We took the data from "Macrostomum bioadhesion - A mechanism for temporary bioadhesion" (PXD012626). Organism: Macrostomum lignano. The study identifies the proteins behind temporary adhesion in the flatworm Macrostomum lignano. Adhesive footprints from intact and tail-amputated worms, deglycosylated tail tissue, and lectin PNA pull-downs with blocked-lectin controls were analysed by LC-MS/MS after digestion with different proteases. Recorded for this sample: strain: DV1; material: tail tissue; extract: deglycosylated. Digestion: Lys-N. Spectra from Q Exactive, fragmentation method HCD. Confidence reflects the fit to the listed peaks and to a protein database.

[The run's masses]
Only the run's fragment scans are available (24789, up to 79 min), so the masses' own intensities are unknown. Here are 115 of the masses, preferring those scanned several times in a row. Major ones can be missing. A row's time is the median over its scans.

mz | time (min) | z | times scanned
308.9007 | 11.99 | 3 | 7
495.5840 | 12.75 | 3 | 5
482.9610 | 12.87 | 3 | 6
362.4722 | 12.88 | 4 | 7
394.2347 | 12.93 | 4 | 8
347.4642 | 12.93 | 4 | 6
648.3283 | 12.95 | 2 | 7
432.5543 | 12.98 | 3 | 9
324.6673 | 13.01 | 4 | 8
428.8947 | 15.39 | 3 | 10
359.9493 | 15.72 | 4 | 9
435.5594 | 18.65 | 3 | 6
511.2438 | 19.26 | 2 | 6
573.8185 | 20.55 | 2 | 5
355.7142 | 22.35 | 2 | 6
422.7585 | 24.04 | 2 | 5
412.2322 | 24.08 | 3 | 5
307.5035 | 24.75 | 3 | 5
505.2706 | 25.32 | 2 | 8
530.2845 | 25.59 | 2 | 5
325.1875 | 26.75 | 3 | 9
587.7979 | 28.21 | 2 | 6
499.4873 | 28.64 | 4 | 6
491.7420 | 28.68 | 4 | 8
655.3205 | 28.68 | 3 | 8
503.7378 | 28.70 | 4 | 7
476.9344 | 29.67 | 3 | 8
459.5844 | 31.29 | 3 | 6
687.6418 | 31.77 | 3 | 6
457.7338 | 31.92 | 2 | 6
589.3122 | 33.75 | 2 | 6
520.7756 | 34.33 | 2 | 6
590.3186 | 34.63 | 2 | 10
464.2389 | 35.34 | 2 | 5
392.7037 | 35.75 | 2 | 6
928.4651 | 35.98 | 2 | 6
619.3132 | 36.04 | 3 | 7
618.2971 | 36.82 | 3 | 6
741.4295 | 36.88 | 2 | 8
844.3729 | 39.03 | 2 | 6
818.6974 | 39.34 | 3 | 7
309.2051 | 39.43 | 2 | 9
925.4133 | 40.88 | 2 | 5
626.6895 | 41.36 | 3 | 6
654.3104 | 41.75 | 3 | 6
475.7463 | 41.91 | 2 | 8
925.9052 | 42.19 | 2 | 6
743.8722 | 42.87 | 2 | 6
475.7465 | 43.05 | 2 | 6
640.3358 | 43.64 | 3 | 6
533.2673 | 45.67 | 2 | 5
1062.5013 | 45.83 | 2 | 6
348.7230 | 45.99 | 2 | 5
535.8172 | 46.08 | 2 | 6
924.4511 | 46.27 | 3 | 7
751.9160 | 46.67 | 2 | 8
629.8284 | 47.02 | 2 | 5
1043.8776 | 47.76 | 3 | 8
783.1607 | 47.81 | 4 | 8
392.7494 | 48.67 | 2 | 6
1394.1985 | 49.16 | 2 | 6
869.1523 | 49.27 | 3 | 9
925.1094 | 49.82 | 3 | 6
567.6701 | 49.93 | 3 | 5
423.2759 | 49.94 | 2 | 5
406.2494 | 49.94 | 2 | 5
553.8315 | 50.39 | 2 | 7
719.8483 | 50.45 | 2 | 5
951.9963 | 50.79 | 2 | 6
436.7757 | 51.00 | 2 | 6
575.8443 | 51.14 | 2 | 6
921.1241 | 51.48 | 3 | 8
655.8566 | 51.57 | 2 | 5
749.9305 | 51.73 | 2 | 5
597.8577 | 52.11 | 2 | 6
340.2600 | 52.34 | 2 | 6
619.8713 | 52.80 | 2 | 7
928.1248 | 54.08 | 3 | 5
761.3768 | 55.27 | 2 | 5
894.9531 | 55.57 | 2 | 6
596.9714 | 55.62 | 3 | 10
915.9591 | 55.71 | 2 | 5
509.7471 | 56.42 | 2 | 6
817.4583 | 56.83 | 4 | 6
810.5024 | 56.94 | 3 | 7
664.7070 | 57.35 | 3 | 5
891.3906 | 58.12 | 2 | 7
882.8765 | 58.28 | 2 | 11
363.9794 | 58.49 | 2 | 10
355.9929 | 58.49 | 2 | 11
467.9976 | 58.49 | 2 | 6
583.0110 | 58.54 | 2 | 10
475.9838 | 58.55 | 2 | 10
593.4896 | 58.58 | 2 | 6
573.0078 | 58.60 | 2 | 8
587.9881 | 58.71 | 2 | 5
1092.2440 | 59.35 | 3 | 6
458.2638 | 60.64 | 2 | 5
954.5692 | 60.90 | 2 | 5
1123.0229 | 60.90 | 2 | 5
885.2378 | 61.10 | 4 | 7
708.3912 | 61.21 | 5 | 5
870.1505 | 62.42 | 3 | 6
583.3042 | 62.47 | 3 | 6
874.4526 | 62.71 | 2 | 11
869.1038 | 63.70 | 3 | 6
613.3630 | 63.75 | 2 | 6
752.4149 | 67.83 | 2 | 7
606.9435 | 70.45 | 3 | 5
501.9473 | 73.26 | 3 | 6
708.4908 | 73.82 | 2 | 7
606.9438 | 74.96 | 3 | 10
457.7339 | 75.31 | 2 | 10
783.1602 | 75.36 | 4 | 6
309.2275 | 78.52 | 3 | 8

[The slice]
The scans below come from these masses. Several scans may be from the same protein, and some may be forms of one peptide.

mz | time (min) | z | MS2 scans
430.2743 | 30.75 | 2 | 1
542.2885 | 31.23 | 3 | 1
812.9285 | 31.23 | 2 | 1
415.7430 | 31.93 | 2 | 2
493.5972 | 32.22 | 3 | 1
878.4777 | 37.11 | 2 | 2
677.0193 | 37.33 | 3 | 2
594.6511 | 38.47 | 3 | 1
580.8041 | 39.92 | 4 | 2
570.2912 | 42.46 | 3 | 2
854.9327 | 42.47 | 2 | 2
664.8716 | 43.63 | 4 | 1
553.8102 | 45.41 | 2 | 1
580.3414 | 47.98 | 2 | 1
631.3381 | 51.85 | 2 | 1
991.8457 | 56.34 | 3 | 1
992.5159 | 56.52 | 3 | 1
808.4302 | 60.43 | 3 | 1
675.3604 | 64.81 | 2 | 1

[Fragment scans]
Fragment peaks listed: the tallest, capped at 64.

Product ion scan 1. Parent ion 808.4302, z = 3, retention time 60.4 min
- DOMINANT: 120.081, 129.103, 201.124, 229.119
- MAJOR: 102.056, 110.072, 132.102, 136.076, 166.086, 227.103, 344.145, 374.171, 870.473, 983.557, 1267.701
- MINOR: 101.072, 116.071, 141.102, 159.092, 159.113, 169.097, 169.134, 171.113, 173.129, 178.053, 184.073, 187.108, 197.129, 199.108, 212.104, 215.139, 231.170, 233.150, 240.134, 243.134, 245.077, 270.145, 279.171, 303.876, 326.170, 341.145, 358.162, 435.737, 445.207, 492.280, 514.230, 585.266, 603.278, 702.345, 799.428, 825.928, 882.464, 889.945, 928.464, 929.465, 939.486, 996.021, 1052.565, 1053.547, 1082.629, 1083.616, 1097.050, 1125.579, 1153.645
ID: KILSGGNEALVANPEFASAVSSIF via the M+2 peak
P(correct): 0.90
Protein: JmjC domain-containing protein (BOX15_Mlig029500g1, A0A267FL02)
Peak labels: 166.086 y1, 279.171 y2, 928.464 y9, 799.428 b8, 870.473 b9, 435.737 b9++, 983.557 b10, 492.280 b10++, 1082.629 b11, 1153.645 b12, 1267.701 b13, 169.134 b3-H2O++, 341.145 internal NPE, 374.171 internal PEF, 445.207 internal PEFA, 603.278 internal PEFASA, 102.056 immonium E, 120.081 immonium F, 929.465 y9 13C

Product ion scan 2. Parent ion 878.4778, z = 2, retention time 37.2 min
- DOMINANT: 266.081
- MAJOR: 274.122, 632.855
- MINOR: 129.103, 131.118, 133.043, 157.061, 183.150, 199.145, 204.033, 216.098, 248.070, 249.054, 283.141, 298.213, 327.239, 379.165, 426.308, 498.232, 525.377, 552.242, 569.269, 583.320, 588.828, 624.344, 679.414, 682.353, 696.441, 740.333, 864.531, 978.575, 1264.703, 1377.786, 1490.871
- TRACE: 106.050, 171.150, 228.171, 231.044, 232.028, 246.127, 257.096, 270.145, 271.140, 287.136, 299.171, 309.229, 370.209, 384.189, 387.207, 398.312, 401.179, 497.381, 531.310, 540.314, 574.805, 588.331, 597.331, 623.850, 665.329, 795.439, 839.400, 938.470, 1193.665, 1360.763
ID: KVVVVGNPANTNALIC(cam)S
P(correct): 0.99
Protein: Malate dehydrogenase (A0A1I8HCV7)
Peak labels: 106.050 y1, 266.081 y2, 379.165 y3, 228.171 b2, 327.239 b3, 426.308 b4, 525.377 b5, 696.441 b7, 864.531 b9, 978.575 b10, 540.314 b11++, 1193.665 b12, 597.331 b12++, 1264.703 b13, 632.855 b13++, 1377.786 b14, 1490.871 b15, 248.070 y2-H2O, 309.229 b3-H2O, 679.414 b7-NH3, 531.310 b11-H2O++, 588.331 b12-H2O++, 588.828 b12-NH3++, 623.850 b13-H2O++, 624.344 b13-NH3++, 1360.763 b14-NH3, 398.312 a4, 497.381 a5, 171.150 internal VV-CO, 199.145 internal VV, 216.098 internal NT, 246.127 internal IC(cam)-CO, 271.140 internal VGN, 274.122 internal IC(cam), 283.141 internal NPA, 287.136 internal ANT, 298.213 internal VVV, 299.171 internal NAL, 370.209 internal VVGN, 384.189 internal PANT, 387.207 internal LIC(cam), 401.179 internal ANTN, 498.232 internal PANTN, 569.269 internal PANTNA, 133.043 immonium C(cam)

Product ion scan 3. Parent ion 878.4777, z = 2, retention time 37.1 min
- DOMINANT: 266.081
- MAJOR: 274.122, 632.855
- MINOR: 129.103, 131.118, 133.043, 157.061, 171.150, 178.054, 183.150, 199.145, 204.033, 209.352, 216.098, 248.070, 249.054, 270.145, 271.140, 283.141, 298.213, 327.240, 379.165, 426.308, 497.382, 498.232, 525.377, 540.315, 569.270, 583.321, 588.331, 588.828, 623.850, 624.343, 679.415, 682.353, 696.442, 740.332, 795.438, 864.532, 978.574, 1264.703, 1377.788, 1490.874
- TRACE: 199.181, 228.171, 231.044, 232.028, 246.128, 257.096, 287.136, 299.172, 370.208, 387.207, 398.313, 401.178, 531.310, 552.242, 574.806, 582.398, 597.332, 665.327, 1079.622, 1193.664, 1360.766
Same precursor as scan 2 and at about the same time. Shared peaks include that scan's b12, b12++, b13, b13++, b14, b15, y2 and y3.
ID: KVVVVGNPANTNALIC(cam)S
P(correct): 0.99
Protein: Malate dehydrogenase (A0A1I8HCV7)
Peak labels: 266.081 y2, 379.165 y3, 228.171 b2, 327.240 b3, 426.308 b4, 525.377 b5, 582.398 b6, 696.442 b7, 864.532 b9, 978.574 b10, 1079.622 b11, 540.315 b11++, 1193.664 b12, 597.332 b12++, 1264.703 b13, 632.855 b13++, 1377.788 b14, 1490.874 b15, 248.070 y2-H2O, 679.415 b7-NH3, 531.310 b11-H2O++, 588.331 b12-H2O++, 588.828 b12-NH3++, 623.850 b13-H2O++, 624.343 b13-NH3++, 1360.766 b14-NH3, 398.313 a4, 497.382 a5, 171.150 internal VV-CO, 199.145 internal VV, 216.098 internal NT, 246.128 internal IC(cam)-CO, 271.140 internal VGN, 274.122 internal IC(cam), 283.141 internal NPA, 287.136 internal ANT, 298.213 internal VVV, 299.172 internal NAL, 370.208 internal VVGN, 387.207 internal LIC(cam), 401.178 internal ANTN, 498.232 internal PANTN, 569.270 internal PANTNA, 133.043 immonium C(cam)

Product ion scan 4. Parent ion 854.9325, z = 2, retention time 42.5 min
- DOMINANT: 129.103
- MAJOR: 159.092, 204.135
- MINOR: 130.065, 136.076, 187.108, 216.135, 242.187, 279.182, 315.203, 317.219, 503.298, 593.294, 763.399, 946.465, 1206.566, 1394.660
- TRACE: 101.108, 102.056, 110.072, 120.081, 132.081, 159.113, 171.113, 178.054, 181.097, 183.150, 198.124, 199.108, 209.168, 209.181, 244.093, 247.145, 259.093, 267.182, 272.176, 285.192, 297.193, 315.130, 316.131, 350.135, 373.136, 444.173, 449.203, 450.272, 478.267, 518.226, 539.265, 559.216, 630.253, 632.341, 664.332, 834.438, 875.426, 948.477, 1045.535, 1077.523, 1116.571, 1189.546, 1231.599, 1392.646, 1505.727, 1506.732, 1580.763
ID: KSVYDAVANEEWLKG
P(correct): 0.99
Protein: Malate dehydrogenase (A0A1I8HCV7)
Peak labels: 204.135 y2, 317.219 y3, 503.298 y4, 632.341 y5, 875.426 y7, 946.465 y8, 1045.535 y9, 1116.571 y10, 1231.599 y11, 1394.660 y12, 1580.763 y14, 216.135 b2, 315.203 b3, 478.267 b4, 593.294 b5, 664.332 b6, 763.399 b7, 834.438 b8, 948.477 b9, 1077.523 b10, 539.265 b10++, 1206.566 b11, 1392.646 b12, 1505.727 b13, 187.108 y2-NH3, 198.124 b2-H2O, 199.108 b2-NH3, 297.193 b3-H2O, 1189.546 b11-NH3, 101.108 a1, 450.272 a4, 171.113 internal AV, 242.187 internal LK, 244.093 internal NE, 259.093 internal EE, 315.130 internal ANE, 316.131 internal EW, 350.135 internal YDA, 373.136 internal NEE, 444.173 internal ANEE, 449.203 internal VYDA, 559.216 internal NEEW, 102.056 immonium E, 136.076 immonium Y, 159.092 immonium W, 1506.732 b13 13C

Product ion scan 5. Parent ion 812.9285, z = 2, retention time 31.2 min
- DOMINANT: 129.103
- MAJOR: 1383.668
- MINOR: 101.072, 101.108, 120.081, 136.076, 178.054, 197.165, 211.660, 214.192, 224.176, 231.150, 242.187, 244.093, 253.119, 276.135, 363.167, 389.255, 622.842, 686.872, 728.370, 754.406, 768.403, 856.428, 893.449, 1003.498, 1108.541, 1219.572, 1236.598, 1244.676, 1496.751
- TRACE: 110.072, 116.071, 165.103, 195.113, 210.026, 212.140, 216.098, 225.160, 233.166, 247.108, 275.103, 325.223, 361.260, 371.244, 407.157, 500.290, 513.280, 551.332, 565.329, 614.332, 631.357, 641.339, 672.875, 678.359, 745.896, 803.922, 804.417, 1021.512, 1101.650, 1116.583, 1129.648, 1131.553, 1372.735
ID: KIFQSQGRALDQYA
P(correct): 0.99
Protein: Malate dehydrogenase (A0A1I8HCV7)
Peak labels: 253.119 y2, 893.449 y8, 1021.512 y9, 1108.541 y10, 1236.598 y11, 1383.668 y12, 1496.751 y13, 242.187 b2, 389.255 b3, 1129.648 b10, 565.329 b10++, 1244.676 b11, 622.842 b11++, 1372.735 b12, 686.872 b12++, 768.403 b13++, 363.167 y3-H2O, 1003.498 y9-H2O, 1219.572 y11-NH3, 224.176 b2-H2O, 225.160 b2-NH3, 371.244 b3-H2O, 500.290 b4-NH3, 614.332 b11-NH3++, 678.359 b12-NH3++, 101.108 a1, 214.192 a2, 361.260 a3, 1101.650 a10, 803.922 precursor-H2O++, 804.417 precursor-NH3++, 216.098 internal QS, 244.093 internal DQ, 276.135 internal FQ, 407.157 internal DQY, 101.072 immonium Q, 120.081 immonium F, 136.076 immonium Y

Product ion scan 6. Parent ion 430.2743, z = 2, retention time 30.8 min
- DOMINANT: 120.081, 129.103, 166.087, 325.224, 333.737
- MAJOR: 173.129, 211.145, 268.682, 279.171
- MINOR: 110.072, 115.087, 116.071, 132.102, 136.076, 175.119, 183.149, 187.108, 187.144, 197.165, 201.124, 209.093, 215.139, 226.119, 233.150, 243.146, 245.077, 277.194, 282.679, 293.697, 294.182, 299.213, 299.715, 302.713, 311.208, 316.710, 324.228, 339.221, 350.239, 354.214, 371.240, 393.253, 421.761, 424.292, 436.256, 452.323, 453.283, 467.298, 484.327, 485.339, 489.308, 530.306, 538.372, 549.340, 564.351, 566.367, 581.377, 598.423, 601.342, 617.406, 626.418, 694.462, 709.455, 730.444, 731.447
ID: KNKPLLF
P(correct): 0.90
Protein: JmjC domain-containing protein (BOX15_Mlig029500g1, A0A267FL02)
Peak labels: 166.087 y1, 279.171 y2, 489.308 y4, 617.406 y5, 731.447 y6, 243.146 b2, 371.240 b3, 581.377 b5, 694.462 b6, 226.119 b2-NH3, 354.214 b3-NH3, 564.351 b5-NH3, 282.679 b5-NH3++, 339.221 b6-NH3++, 421.761 precursor-NH3++, 324.228 internal PLL, 452.323 internal KPLL, 453.283 internal NKPL, 120.081 immonium F

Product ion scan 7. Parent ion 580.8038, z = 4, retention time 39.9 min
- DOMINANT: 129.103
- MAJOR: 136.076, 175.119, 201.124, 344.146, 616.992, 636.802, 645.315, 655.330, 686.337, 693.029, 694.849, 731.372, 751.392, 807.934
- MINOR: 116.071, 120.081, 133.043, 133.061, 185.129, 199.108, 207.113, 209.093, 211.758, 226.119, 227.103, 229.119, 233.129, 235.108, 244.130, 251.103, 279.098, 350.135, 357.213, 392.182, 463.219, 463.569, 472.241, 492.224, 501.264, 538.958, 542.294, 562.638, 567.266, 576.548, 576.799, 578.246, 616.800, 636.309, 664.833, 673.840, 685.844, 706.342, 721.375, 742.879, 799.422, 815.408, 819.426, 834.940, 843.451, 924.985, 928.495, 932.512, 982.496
ID: KDLDYALLVGAMPRREGMER
P(correct): 0.99
Protein: Malate dehydrogenase (A0A1I8HCV7)
Peak labels: 175.119 y1, 492.224 y4, 616.800 y10++, 645.315 y11++, 694.849 y12++, 463.569 y12+++, 751.392 y13++, 501.264 y13+++, 807.934 y14++, 538.958 y14+++, 843.451 y15++, 562.638 y15+++, 924.985 y16++, 616.992 y16+++, 982.496 y17++, 655.330 y17+++, 693.029 y18+++, 731.372 y19+++, 244.130 b2, 357.213 b3, 472.241 b4, 706.342 b6, 819.426 b7, 932.512 b8, 636.309 y11-H2O++, 636.802 y11-NH3++, 686.337 y12-NH3++, 742.879 y13-NH3++, 799.422 y14-NH3++, 834.940 y15-NH3++, 226.119 b2-H2O, 227.103 b2-NH3, 576.548 precursor-NH3++++, 185.129 internal AL, 201.124 internal DL-CO, 207.113 internal YA-CO, 229.119 internal DL, 235.108 internal YA, 251.103 internal DY-CO, 279.098 internal DY, 344.146 internal DLD, 350.135 internal DYA, 392.182 internal LDY, 463.219 internal LDYA, 136.076 immonium Y, 576.799 precursor-NH3++++ 13C

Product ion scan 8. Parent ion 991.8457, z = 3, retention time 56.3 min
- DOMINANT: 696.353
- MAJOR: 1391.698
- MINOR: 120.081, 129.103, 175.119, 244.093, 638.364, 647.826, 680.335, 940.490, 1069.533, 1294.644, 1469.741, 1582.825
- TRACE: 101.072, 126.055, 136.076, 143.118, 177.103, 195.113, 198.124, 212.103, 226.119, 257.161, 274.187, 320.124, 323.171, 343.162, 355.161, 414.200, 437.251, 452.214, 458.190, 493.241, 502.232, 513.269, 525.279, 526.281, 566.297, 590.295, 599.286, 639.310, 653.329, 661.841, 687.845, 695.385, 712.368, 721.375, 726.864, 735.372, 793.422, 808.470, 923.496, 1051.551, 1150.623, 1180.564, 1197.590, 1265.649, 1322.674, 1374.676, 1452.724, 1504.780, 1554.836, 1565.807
ID: KQGPNLGIDQVDGFIPPQEFINEYVR
P(correct): 0.99
Protein: JmjC domain-containing protein (BOX15_Mlig029500g1, A0A267FL02)
Peak labels: 175.119 y1, 274.187 y2, 437.251 y3, 566.297 y4, 680.335 y5, 793.422 y6, 940.490 y7, 1069.533 y8, 1197.590 y9, 1294.644 y10, 647.826 y10++, 1391.698 y11, 696.353 y11++, 1504.780 y12, 257.161 b2, 525.279 b5, 638.364 b6, 695.385 b7, 808.470 b8, 923.496 b9, 1051.551 b10, 526.281 b10++, 1150.623 b11, 1265.649 b12, 1322.674 b13, 661.841 b13++, 1469.741 b14, 735.372 b14++, 1582.825 b15, 1180.564 y9-NH3, 590.295 y9-H2O++, 639.310 y10-NH3++, 1374.676 y11-NH3, 687.845 y11-NH3++, 653.329 b13-NH3++, 1452.724 b14-NH3, 726.864 b14-NH3++, 1565.807 b15-NH3, 1554.836 a15, 195.113 internal PP, 198.124 internal PQ-CO, 212.103 internal PN, 226.119 internal PQ, 244.093 internal DQ, 320.124 internal DGF, 323.171 internal PPQ, 343.162 internal DQV, 355.161 internal PQE, 414.200 internal GIDQ, 452.214 internal PPQE, 458.190 internal DQVD, 502.232 internal PQEF, 599.286 internal PPQEF, 712.368 internal PPQEFI, 101.072 immonium Q, 120.081 immonium F, 136.076 immonium Y

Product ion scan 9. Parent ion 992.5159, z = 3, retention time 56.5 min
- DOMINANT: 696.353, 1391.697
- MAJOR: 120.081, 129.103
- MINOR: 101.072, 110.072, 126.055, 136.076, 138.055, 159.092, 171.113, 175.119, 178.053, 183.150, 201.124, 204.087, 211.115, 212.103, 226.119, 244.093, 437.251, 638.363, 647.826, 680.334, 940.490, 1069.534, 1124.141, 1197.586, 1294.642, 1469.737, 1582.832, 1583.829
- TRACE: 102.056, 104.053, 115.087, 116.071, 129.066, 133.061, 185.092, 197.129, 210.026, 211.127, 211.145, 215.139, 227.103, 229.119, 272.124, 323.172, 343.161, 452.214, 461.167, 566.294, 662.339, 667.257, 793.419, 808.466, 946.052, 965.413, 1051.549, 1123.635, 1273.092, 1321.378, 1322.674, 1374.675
ID: KQGPNLGIDQVDGFIPPQEFINEYVR via the M+2 peak
P(correct): 0.99
Protein: JmjC domain-containing protein (BOX15_Mlig029500g1, A0A267FL02)
Peak labels: 175.119 y1, 437.251 y3, 566.294 y4, 680.334 y5, 793.419 y6, 940.490 y7, 1069.534 y8, 1197.586 y9, 1294.642 y10, 647.826 y10++, 1391.697 y11, 696.353 y11++, 638.363 b6, 808.466 b8, 1051.549 b10, 1322.674 b13, 1469.737 b14, 1582.832 b15, 1374.675 y11-NH3, 171.113 internal LG, 183.150 internal IP-CO, 201.124 internal ID-CO, 211.145 internal IP, 212.103 internal PN, 226.119 internal PQ, 229.119 internal ID, 244.093 internal DQ, 272.124 internal VDG, 323.172 internal PPQ, 343.161 internal DQV, 452.214 internal PPQE, 101.072 immonium Q, 102.056 immonium E, 120.081 immonium F, 136.076 immonium Y, 1583.829 b15 13C

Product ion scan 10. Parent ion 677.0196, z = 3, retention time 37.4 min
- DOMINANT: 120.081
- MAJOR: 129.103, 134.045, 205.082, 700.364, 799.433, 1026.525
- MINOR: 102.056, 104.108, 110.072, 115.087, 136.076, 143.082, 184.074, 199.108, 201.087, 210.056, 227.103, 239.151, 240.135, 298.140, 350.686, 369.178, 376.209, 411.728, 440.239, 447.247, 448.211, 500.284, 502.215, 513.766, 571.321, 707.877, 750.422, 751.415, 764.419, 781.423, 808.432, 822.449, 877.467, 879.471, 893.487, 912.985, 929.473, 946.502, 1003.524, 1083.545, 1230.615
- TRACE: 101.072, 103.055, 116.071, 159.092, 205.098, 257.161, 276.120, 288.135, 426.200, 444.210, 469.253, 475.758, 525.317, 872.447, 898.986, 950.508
ID: KQSGVAEVFGPGTRIPEAAD
P(correct): 0.99
Protein: methylmalonyl-CoA mutase (A0A1I8GP58)
Peak labels: 134.045 y1, 205.082 y2, 276.120 y3, 502.215 y5, 872.447 y8, 929.473 y9, 1026.525 y10, 513.766 y10++, 1083.545 y11, 1230.615 y12, 257.161 b2, 500.284 b5, 571.321 b6, 700.364 b7, 350.686 b7++, 799.433 b8, 946.502 b9, 1003.524 b10, 707.877 b14++, 764.419 b15++, 877.467 b17++, 912.985 b18++, 239.151 b2-H2O, 240.135 b2-NH3, 781.423 b8-H2O, 115.087 internal AA-CO, 143.082 internal AA, 199.108 internal PE-CO, 201.087 internal AE, 205.098 internal FG, 227.103 internal PE, 298.140 internal PEA, 369.178 internal PEAA, 525.317 internal PGTRI, 101.072 immonium Q, 102.056 immonium E, 120.081 immonium F

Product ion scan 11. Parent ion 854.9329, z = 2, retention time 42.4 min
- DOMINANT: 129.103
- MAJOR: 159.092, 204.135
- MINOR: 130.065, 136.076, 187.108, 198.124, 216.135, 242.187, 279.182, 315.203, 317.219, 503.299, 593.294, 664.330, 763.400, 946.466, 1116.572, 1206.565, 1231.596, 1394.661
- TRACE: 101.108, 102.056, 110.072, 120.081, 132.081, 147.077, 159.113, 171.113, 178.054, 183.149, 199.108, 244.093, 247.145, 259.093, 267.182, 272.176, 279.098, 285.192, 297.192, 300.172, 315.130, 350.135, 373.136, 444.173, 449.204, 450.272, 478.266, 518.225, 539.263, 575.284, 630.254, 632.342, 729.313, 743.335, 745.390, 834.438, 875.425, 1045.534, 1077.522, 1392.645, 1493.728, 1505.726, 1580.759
The same precursor as scan 4 and at about the same time. Shared peaks include that scan's y5, y7, y8, y9, y10, y11, y12 and y14.
ID: KSVYDAVANEEWLKG
P(correct): 0.99
Protein: Malate dehydrogenase (A0A1I8HCV7)
Peak labels: 204.135 y2, 317.219 y3, 503.299 y4, 632.342 y5, 875.425 y7, 946.466 y8, 1045.534 y9, 1116.572 y10, 1231.596 y11, 1394.661 y12, 1493.728 y13, 1580.759 y14, 216.135 b2, 315.203 b3, 478.266 b4, 593.294 b5, 664.330 b6, 763.400 b7, 834.438 b8, 1077.522 b10, 539.263 b10++, 1206.565 b11, 1392.645 b12, 1505.726 b13, 187.108 y2-NH3, 198.124 b2-H2O, 199.108 b2-NH3, 297.192 b3-H2O, 575.284 b5-H2O, 745.390 b7-H2O, 101.108 a1, 450.272 a4, 171.113 internal AV, 242.187 internal LK, 244.093 internal NE, 259.093 internal EE, 272.176 internal WL-CO, 279.098 internal YD, 300.172 internal WL, 315.130 internal ANE, 350.135 internal YDA, 373.136 internal NEE, 444.173 internal ANEE, 449.204 internal VYDA, 102.056 immonium E, 136.076 immonium Y, 159.092 immonium W

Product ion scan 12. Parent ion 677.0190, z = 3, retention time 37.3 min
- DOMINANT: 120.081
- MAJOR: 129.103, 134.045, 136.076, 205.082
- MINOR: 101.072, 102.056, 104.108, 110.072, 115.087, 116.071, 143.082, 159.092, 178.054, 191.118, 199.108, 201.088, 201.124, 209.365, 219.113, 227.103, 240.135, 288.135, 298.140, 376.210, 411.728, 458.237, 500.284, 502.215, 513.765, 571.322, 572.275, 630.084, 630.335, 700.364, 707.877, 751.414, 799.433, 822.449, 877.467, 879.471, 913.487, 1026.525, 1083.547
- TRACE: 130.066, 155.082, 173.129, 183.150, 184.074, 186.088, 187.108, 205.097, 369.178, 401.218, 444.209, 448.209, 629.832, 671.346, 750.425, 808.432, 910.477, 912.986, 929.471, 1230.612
Same precursor as scan 10 and at about the same time. The peaks in common include scan 10's y1, y2, y5, y9, y10, y10++, y11 and y12.
ID: KQSGVAEVFGPGTRIPEAAD
P(correct): 0.99
Protein: methylmalonyl-CoA mutase (A0A1I8GP58)
Peak labels: 134.045 y1, 205.082 y2, 502.215 y5, 929.471 y9, 1026.525 y10, 513.765 y10++, 1083.547 y11, 1230.612 y12, 401.218 b4, 500.284 b5, 571.322 b6, 700.364 b7, 799.433 b8, 629.832 b13++, 707.877 b14++, 877.467 b17++, 912.986 b18++, 240.135 b2-NH3, 671.346 precursor-NH3+++, 115.087 internal AA-CO, 143.082 internal AA, 155.082 internal GP, 199.108 internal PE-CO, 201.088 internal AE, 205.097 internal FG, 227.103 internal PE, 298.140 internal PEA, 369.178 internal PEAA, 101.072 immonium Q, 102.056 immonium E, 120.081 immonium F, 913.487 b18++ 13C

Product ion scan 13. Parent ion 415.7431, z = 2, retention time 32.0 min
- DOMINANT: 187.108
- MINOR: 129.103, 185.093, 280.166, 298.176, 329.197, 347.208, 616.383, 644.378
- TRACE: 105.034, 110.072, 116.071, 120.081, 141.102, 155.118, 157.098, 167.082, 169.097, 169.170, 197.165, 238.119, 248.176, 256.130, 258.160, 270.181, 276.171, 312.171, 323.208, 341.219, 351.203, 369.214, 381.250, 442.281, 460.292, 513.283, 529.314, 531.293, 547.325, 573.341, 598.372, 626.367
ID: KFAPSIPA
P(correct): 0.75
Protein: Malate dehydrogenase (A0A1I8HCV7), if the peptide is right
Peak labels: 187.108 y2, 276.171 b2, 347.208 b3, 531.293 b5, 644.378 b6, 169.097 y2-H2O, 369.214 y4-H2O, 258.160 b2-H2O, 329.197 b3-H2O, 513.283 b5-H2O, 626.367 b6-H2O, 248.176 a2, 616.383 a6, 157.098 internal PS-CO, 167.082 internal PS-H2O, 185.093 internal PS, 238.119 internal APS-H2O, 256.130 internal APS, 280.166 internal PSI-H2O, 298.176 internal PSI, 120.081 immonium F

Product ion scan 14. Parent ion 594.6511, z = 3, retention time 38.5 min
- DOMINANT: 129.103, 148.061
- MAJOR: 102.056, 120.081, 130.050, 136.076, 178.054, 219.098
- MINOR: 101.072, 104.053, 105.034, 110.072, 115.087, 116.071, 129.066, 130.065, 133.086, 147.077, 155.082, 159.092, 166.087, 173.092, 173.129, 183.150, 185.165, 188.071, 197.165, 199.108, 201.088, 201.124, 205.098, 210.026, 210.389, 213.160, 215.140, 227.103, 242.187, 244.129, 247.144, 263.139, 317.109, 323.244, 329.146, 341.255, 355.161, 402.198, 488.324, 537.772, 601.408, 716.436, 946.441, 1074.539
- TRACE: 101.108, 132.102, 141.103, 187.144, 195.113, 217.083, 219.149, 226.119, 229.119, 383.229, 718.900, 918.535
ID: KLVFLN(deam)TTKYPEQAE
P(correct): 0.99
Protein: JmjC domain-containing protein (BOX15_Mlig029500g1, A0A267FL02)
Peak labels: 148.061 y1, 219.098 y2, 242.187 b2, 341.255 b3, 488.324 b4, 601.408 b5, 716.436 b6, 918.535 b8, 130.050 y1-H2O, 201.088 y2-H2O, 329.146 y3-H2O, 323.244 b3-H2O, 101.108 a1, 355.161 internal PEQ, 101.072 immonium Q, 102.056 immonium E, 120.081 immonium F, 136.076 immonium Y

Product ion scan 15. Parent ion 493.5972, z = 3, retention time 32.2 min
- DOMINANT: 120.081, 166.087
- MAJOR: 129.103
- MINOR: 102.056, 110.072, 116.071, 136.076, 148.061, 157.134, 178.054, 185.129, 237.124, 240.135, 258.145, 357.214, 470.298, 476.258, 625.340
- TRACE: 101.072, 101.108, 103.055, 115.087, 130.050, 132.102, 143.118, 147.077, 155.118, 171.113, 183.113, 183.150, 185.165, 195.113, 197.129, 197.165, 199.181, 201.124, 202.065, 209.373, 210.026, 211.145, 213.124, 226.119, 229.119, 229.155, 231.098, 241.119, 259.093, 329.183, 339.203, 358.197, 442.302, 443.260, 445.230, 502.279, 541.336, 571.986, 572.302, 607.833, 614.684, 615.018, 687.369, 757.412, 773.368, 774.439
ID: KEVIATDKEEVAF
P(correct): 0.99
Protein: Malate dehydrogenase (A0A1I8HCV7)
Peak labels: 166.087 y1, 237.124 y2, 258.145 b2, 357.214 b3, 470.298 b4, 541.336 b5, 757.412 b7, 443.260 b8++, 572.302 b10++, 240.135 b2-H2O, 241.119 b2-NH3, 339.203 b3-H2O, 101.108 a1, 442.302 a4, 143.118 internal VA-CO, 157.134 internal IA-CO, 171.113 internal VA, 185.129 internal IA, 201.124 internal EV-CO, 229.119 internal EV, 231.098 internal EE-CO, 259.093 internal EE, 102.056 immonium E, 120.081 immonium F

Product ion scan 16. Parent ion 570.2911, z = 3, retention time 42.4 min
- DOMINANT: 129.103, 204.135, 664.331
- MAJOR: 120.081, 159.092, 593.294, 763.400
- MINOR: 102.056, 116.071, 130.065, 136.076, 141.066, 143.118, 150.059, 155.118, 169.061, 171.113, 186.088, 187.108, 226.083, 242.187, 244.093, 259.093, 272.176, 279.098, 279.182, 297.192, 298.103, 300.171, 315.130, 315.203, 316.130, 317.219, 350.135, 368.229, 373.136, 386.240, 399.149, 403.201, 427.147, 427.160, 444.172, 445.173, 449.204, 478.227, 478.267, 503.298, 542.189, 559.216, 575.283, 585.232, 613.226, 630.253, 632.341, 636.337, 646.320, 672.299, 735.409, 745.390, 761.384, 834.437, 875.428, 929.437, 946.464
The same neutral mass as scan 11, in a different charge state and at about the same time. The peaks in common include that scan's b7, b8, y2, y3, y4, y5, y7 and y8.
ID: KSVYDAVANEEWLKG
P(correct): 0.99
Protein: Malate dehydrogenase (A0A1I8HCV7)
Peak labels: 204.135 y2, 317.219 y3, 503.298 y4, 632.341 y5, 761.384 y6, 875.428 y7, 946.464 y8, 315.203 b3, 478.267 b4, 593.294 b5, 664.331 b6, 763.400 b7, 834.437 b8, 187.108 y2-NH3, 929.437 y8-NH3, 297.192 b3-H2O, 575.283 b5-H2O, 646.320 b6-H2O, 745.390 b7-H2O, 636.337 a6, 735.409 a7, 143.118 internal AV-CO, 171.113 internal AV, 186.088 internal AN, 226.083 internal NE-H2O, 242.187 internal LK, 244.093 internal NE, 259.093 internal EE, 272.176 internal WL-CO, 279.098 internal YD, 300.171 internal WL, 315.130 internal ANE, 316.130 internal EW, 350.135 internal YDA, 373.136 internal NEE, 427.160 internal EEW-H2O, 444.172 internal ANEE, 445.173 internal EEW, 449.204 internal VYDA, 559.216 internal NEEW, 102.056 immonium E, 136.076 immonium Y, 159.092 immonium W

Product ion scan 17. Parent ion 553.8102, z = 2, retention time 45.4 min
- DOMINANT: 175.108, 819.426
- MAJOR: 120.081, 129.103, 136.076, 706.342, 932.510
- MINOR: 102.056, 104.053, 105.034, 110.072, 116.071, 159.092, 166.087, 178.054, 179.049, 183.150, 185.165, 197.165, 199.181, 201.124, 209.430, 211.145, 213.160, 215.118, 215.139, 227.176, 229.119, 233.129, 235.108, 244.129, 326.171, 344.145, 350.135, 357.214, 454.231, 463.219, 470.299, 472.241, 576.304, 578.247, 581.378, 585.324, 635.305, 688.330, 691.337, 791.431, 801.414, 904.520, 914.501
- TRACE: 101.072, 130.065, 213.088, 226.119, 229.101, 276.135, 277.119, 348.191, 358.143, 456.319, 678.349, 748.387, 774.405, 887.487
Relative to scan 7, this peptide measures about 1213.58 Da lighter. Recurring here: scan 7's b2, b3, b4, b6, b7 and b8.
ID: KDLDYALLVG
P(correct): 0.99
Protein: Malate dehydrogenase (A0A1I8HCV7)
Peak labels: 175.108 y2, 244.129 b2, 357.214 b3, 472.241 b4, 635.305 b5, 706.342 b6, 819.426 b7, 932.510 b8, 226.119 b2-H2O, 454.231 b4-H2O, 688.330 b6-H2O, 801.414 b7-H2O, 914.501 b8-H2O, 678.349 a6, 791.431 a7, 904.520 a8, 185.165 internal LV-CO, 199.181 internal LL-CO, 201.124 internal DL-CO, 213.160 internal LV, 227.176 internal LL, 229.119 internal DL, 235.108 internal YA, 344.145 internal DLD, 348.191 internal YAL, 350.135 internal DYA, 463.219 internal LDYA, 136.076 immonium Y

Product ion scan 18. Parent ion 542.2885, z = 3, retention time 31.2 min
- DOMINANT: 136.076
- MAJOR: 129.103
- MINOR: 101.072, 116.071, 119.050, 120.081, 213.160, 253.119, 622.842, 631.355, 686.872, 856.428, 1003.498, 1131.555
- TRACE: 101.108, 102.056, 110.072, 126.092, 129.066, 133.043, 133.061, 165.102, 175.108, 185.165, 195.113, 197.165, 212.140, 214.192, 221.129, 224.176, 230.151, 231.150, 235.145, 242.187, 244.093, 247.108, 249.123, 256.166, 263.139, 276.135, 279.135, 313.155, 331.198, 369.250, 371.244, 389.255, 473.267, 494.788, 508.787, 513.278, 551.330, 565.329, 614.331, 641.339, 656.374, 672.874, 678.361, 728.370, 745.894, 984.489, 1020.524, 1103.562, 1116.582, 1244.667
The same neutral mass as scan 5, at another charge and at about the same time. Shared peaks include scan 5's b2, b3, b10++, b11, b11++, b12++ and y2.
ID: KIFQSQGRALDQYA
P(correct): 0.99
Protein: Malate dehydrogenase (A0A1I8HCV7)
Peak labels: 253.119 y2, 242.187 b2, 389.255 b3, 473.267 b8++, 508.787 b9++, 565.329 b10++, 1244.667 b11, 622.842 b11++, 686.872 b12++, 1003.498 y9-H2O, 224.176 b2-H2O, 371.244 b3-H2O, 614.331 b11-NH3++, 678.361 b12-NH3++, 101.108 a1, 214.192 a2, 244.093 internal DQ, 276.135 internal FQ, 101.072 immonium Q, 120.081 immonium F, 136.076 immonium Y

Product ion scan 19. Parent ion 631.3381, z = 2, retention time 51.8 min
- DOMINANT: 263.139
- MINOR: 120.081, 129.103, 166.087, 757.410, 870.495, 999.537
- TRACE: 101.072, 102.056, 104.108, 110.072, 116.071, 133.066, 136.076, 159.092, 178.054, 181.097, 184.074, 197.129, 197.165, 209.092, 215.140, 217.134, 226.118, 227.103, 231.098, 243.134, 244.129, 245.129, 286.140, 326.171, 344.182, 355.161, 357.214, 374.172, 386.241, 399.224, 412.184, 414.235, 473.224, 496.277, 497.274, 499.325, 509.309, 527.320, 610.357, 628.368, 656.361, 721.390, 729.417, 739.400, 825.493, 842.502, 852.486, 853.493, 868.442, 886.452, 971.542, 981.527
ID: KDGLLTEIEPF
P(correct): 0.99
Protein: acetyl-CoA C-acyltransferase (BOX15_Mlig020026g3, A0A267DFU4)
Peak labels: 166.087 y1, 263.139 y2, 244.129 b2, 414.235 b4, 527.320 b5, 628.368 b6, 757.410 b7, 870.495 b8, 999.537 b9, 245.129 y2-H2O, 374.172 y3-H2O, 226.118 b2-H2O, 227.103 b2-NH3, 509.309 b5-H2O, 610.357 b6-H2O, 739.400 b7-H2O, 852.486 b8-H2O, 981.527 b9-H2O, 386.241 a4, 499.325 a5, 729.417 a7, 842.502 a8, 971.542 a9, 197.129 internal LT-H2O, 215.140 internal LT, 231.098 internal TE, 243.134 internal EI, 286.140 internal DGL, 326.171 internal LTE-H2O, 344.182 internal LTE, 399.224 internal DGLL, 473.224 internal TEIE, 102.056 immonium E, 120.081 immonium F

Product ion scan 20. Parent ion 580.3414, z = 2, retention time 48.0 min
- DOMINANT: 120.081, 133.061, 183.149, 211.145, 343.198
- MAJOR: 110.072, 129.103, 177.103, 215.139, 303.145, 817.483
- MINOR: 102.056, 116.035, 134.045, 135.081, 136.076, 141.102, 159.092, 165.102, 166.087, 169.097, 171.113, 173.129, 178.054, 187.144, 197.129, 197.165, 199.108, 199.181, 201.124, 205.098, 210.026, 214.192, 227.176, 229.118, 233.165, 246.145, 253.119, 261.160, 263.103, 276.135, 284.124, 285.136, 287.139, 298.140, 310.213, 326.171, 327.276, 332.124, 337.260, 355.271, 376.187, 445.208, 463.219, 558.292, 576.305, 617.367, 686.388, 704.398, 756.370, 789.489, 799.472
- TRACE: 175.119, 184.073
ID: KILFDSIPLN
P(correct): 0.99
Protein: methylmalonyl-CoA mutase (A0A1I8GP58)
Peak labels: 133.061 y1, 246.145 y2, 343.198 y3, 355.271 b3, 617.367 b5, 704.398 b6, 817.483 b7, 116.035 y1-NH3, 229.118 y2-NH3, 326.171 y3-NH3, 337.260 b3-H2O, 686.388 b6-H2O, 799.472 b7-H2O, 214.192 a2, 327.276 a3, 789.489 a7, 376.187 internal LFD, 463.219 internal LFDS, 120.081 immonium F

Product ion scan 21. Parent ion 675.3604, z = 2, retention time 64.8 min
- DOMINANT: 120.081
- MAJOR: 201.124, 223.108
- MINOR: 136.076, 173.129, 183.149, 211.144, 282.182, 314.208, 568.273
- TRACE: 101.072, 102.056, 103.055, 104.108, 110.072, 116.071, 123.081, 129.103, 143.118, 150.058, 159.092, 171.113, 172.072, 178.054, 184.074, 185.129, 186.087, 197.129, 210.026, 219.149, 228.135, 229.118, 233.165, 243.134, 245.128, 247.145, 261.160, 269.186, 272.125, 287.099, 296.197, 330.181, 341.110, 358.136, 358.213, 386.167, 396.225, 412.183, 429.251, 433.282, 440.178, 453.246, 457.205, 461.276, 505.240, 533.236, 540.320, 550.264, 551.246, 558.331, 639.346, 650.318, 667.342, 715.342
ID: SLLFPIANGDVFG
P(correct): 0.75
Protein: Malate dehydrogenase (A0A1I8HCV7), if the peptide is right
Peak labels: 223.108 y2, 201.124 b2, 314.208 b3, 461.276 b4, 558.331 b5, 296.197 b3-H2O, 540.320 b5-H2O, 173.129 a2, 433.282 a4, 172.072 internal NG, 183.149 internal PI-CO, 185.129 internal IA, 186.087 internal AN, 211.144 internal PI, 219.149 internal VF-CO, 233.165 internal LF-CO, 245.128 internal FP, 247.145 internal VF, 261.160 internal LF, 272.125 internal GDV, 282.182 internal PIA, 287.099 internal NGD, 358.136 internal ANGD, 358.213 internal LFP, 386.167 internal NGDV, 396.225 internal PIAN, 429.251 internal FPIA, 453.246 internal PIANG, 568.273 internal PIANGD, 120.081 immonium F

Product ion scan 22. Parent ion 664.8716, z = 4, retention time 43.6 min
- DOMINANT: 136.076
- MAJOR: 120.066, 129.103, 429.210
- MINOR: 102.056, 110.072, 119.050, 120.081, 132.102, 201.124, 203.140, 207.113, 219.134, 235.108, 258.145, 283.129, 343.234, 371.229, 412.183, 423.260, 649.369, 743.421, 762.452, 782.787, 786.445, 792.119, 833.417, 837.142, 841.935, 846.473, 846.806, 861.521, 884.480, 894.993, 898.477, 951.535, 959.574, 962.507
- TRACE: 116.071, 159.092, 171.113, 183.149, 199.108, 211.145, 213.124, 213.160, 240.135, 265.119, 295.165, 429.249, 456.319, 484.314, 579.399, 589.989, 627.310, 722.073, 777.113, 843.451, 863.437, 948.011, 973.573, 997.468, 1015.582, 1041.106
ID: KGQDPTKLNWRTAEGIVIRPIYT
P(correct): 0.99
Protein: methylmalonyl-CoA mutase (A0A1I8GP58)
Peak labels: 120.066 y1, 283.129 y2, 649.369 y5, 762.452 y6, 861.521 y7, 894.993 y15++, 951.535 y16++, 1015.582 y17++, 743.421 y19+++, 429.210 b4, 627.310 b6, 841.935 b15++, 898.477 b16++, 948.011 b17++, 722.073 b19+++, 792.119 b21+++, 846.473 b22+++, 102.056 y1-H2O, 265.119 y2-H2O, 412.183 b4-NH3, 833.417 b15-NH3++, 171.113 internal GI, 183.149 internal PI-CO, 199.108 internal PT, 211.145 internal PI, 213.160 internal IV, 343.234 internal TKL, 136.076 immonium Y, 159.092 immonium W, 846.806 b22+++ 13C

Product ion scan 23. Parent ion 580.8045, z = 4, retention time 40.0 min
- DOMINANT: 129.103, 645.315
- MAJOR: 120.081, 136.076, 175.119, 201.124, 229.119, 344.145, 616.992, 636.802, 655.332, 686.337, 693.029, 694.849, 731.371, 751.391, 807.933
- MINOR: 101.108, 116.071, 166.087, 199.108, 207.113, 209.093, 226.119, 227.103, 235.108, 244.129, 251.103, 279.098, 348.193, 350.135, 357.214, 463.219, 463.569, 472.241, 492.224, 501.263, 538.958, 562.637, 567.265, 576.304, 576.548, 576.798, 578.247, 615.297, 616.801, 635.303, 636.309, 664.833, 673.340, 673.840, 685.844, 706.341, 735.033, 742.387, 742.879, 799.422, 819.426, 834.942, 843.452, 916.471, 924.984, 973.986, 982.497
The same precursor as scan 7 and at about the same time. Shared peaks include scan 7's y15++, y15+++, y16++, y16+++, y17++, y17+++, y18+++ and y19+++.
ID: KDLDYALLVGAMPRREGMER
P(correct): 0.99
Protein: Malate dehydrogenase (A0A1I8HCV7)
Peak labels: 175.119 y1, 492.224 y4, 616.801 y10++, 645.315 y11++, 694.849 y12++, 463.569 y12+++, 751.391 y13++, 501.263 y13+++, 807.933 y14++, 538.958 y14+++, 843.452 y15++, 562.637 y15+++, 924.984 y16++, 616.992 y16+++, 982.497 y17++, 655.332 y17+++, 693.029 y18+++, 731.371 y19+++, 244.129 b2, 357.214 b3, 472.241 b4, 635.303 b5, 706.341 b6, 819.426 b7, 636.309 y11-H2O++, 636.802 y11-NH3++, 686.337 y12-NH3++, 742.387 y13-H2O++, 742.879 y13-NH3++, 799.422 y14-NH3++, 834.942 y15-NH3++, 916.471 y16-NH3++, 973.986 y17-NH3++, 226.119 b2-H2O, 227.103 b2-NH3, 101.108 a1, 576.304 precursor-H2O++++, 576.548 precursor-NH3++++, 201.124 internal DL-CO, 207.113 internal YA-CO, 229.119 internal DL, 235.108 internal YA, 251.103 internal DY-CO, 279.098 internal DY, 344.145 internal DLD, 348.193 internal YAL, 350.135 internal DYA, 463.219 internal LDYA, 136.076 immonium Y, 576.798 precursor-NH3++++ 13C

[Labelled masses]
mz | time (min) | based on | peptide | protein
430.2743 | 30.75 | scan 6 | KNKPLLF | JmjC domain-containing protein (A0A267FL02)
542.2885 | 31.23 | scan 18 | KIFQSQGRALDQYA | Malate dehydrogenase (A0A1I8HCV7)
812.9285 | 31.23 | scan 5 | KIFQSQGRALDQYA | Malate dehydrogenase (A0A1I8HCV7)
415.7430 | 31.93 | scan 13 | KFAPSIPA (uncertain) | Malate dehydrogenase (A0A1I8HCV7), if the peptide is right
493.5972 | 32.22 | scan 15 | KEVIATDKEEVAF | Malate dehydrogenase (A0A1I8HCV7)
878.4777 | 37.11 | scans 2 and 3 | KVVVVGNPANTNALIC(cam)S | Malate dehydrogenase (A0A1I8HCV7)
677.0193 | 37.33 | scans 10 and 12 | KQSGVAEVFGPGTRIPEAAD | methylmalonyl-CoA mutase (A0A1I8GP58)
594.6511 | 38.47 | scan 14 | KLVFLN(deam)TTKYPEQAE | JmjC domain-containing protein (A0A267FL02)
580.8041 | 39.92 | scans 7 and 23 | KDLDYALLVGAMPRREGMER | Malate dehydrogenase (A0A1I8HCV7)
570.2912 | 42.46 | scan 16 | KSVYDAVANEEWLKG | Malate dehydrogenase (A0A1I8HCV7)
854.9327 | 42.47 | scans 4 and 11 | KSVYDAVANEEWLKG | Malate dehydrogenase (A0A1I8HCV7)
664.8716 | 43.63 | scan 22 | KGQDPTKLNWRTAEGIVIRPIYT | methylmalonyl-CoA mutase (A0A1I8GP58)
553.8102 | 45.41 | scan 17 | KDLDYALLVG | Malate dehydrogenase (A0A1I8HCV7)
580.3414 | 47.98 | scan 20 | KILFDSIPLN | methylmalonyl-CoA mutase (A0A1I8GP58)
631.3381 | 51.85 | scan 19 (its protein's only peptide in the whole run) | KDGLLTEIEPF | acetyl-CoA C-acyltransferase (A0A267DFU4) (rests on one peptide)
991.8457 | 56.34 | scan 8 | KQGPNLGIDQVDGFIPPQEFINEYVR | JmjC domain-containing protein (A0A267FL02)
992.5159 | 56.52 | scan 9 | KQGPNLGIDQVDGFIPPQEFINEYVR via the M+2 peak | JmjC domain-containing protein (A0A267FL02)
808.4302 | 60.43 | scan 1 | KILSGGNEALVANPEFASAVSSIF via the M+2 peak | JmjC domain-containing protein (A0A267FL02)
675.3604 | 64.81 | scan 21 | SLLFPIANGDVFG (uncertain) | Malate dehydrogenase (A0A1I8HCV7), if the peptide is right

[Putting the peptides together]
- Scans 1, 6, 8, 9 and 14: 4 peptides of JmjC domain-containing protein (BOX15_Mlig029500g1, A0A267FL02). These scans cover residues 35-67, 191-205 and 330-353 of its 462 residues.
- Scans 2, 3, 4, 5, 7, 11, 15, 16, 17, 18 and 23: 6 peptides of Malate dehydrogenase (A0A1I8HCV7). These scans cover residues 63-95, 104-117, 122-138 and 205-219 of its 331 residues. Scans 13 and 21 may belong here too.
- Scans 10, 12, 20 and 22: 3 peptides of methylmalonyl-CoA mutase (A0A1I8GP58). These scans cover residues 47-69, 166-175 and 713-732 of its 746 residues.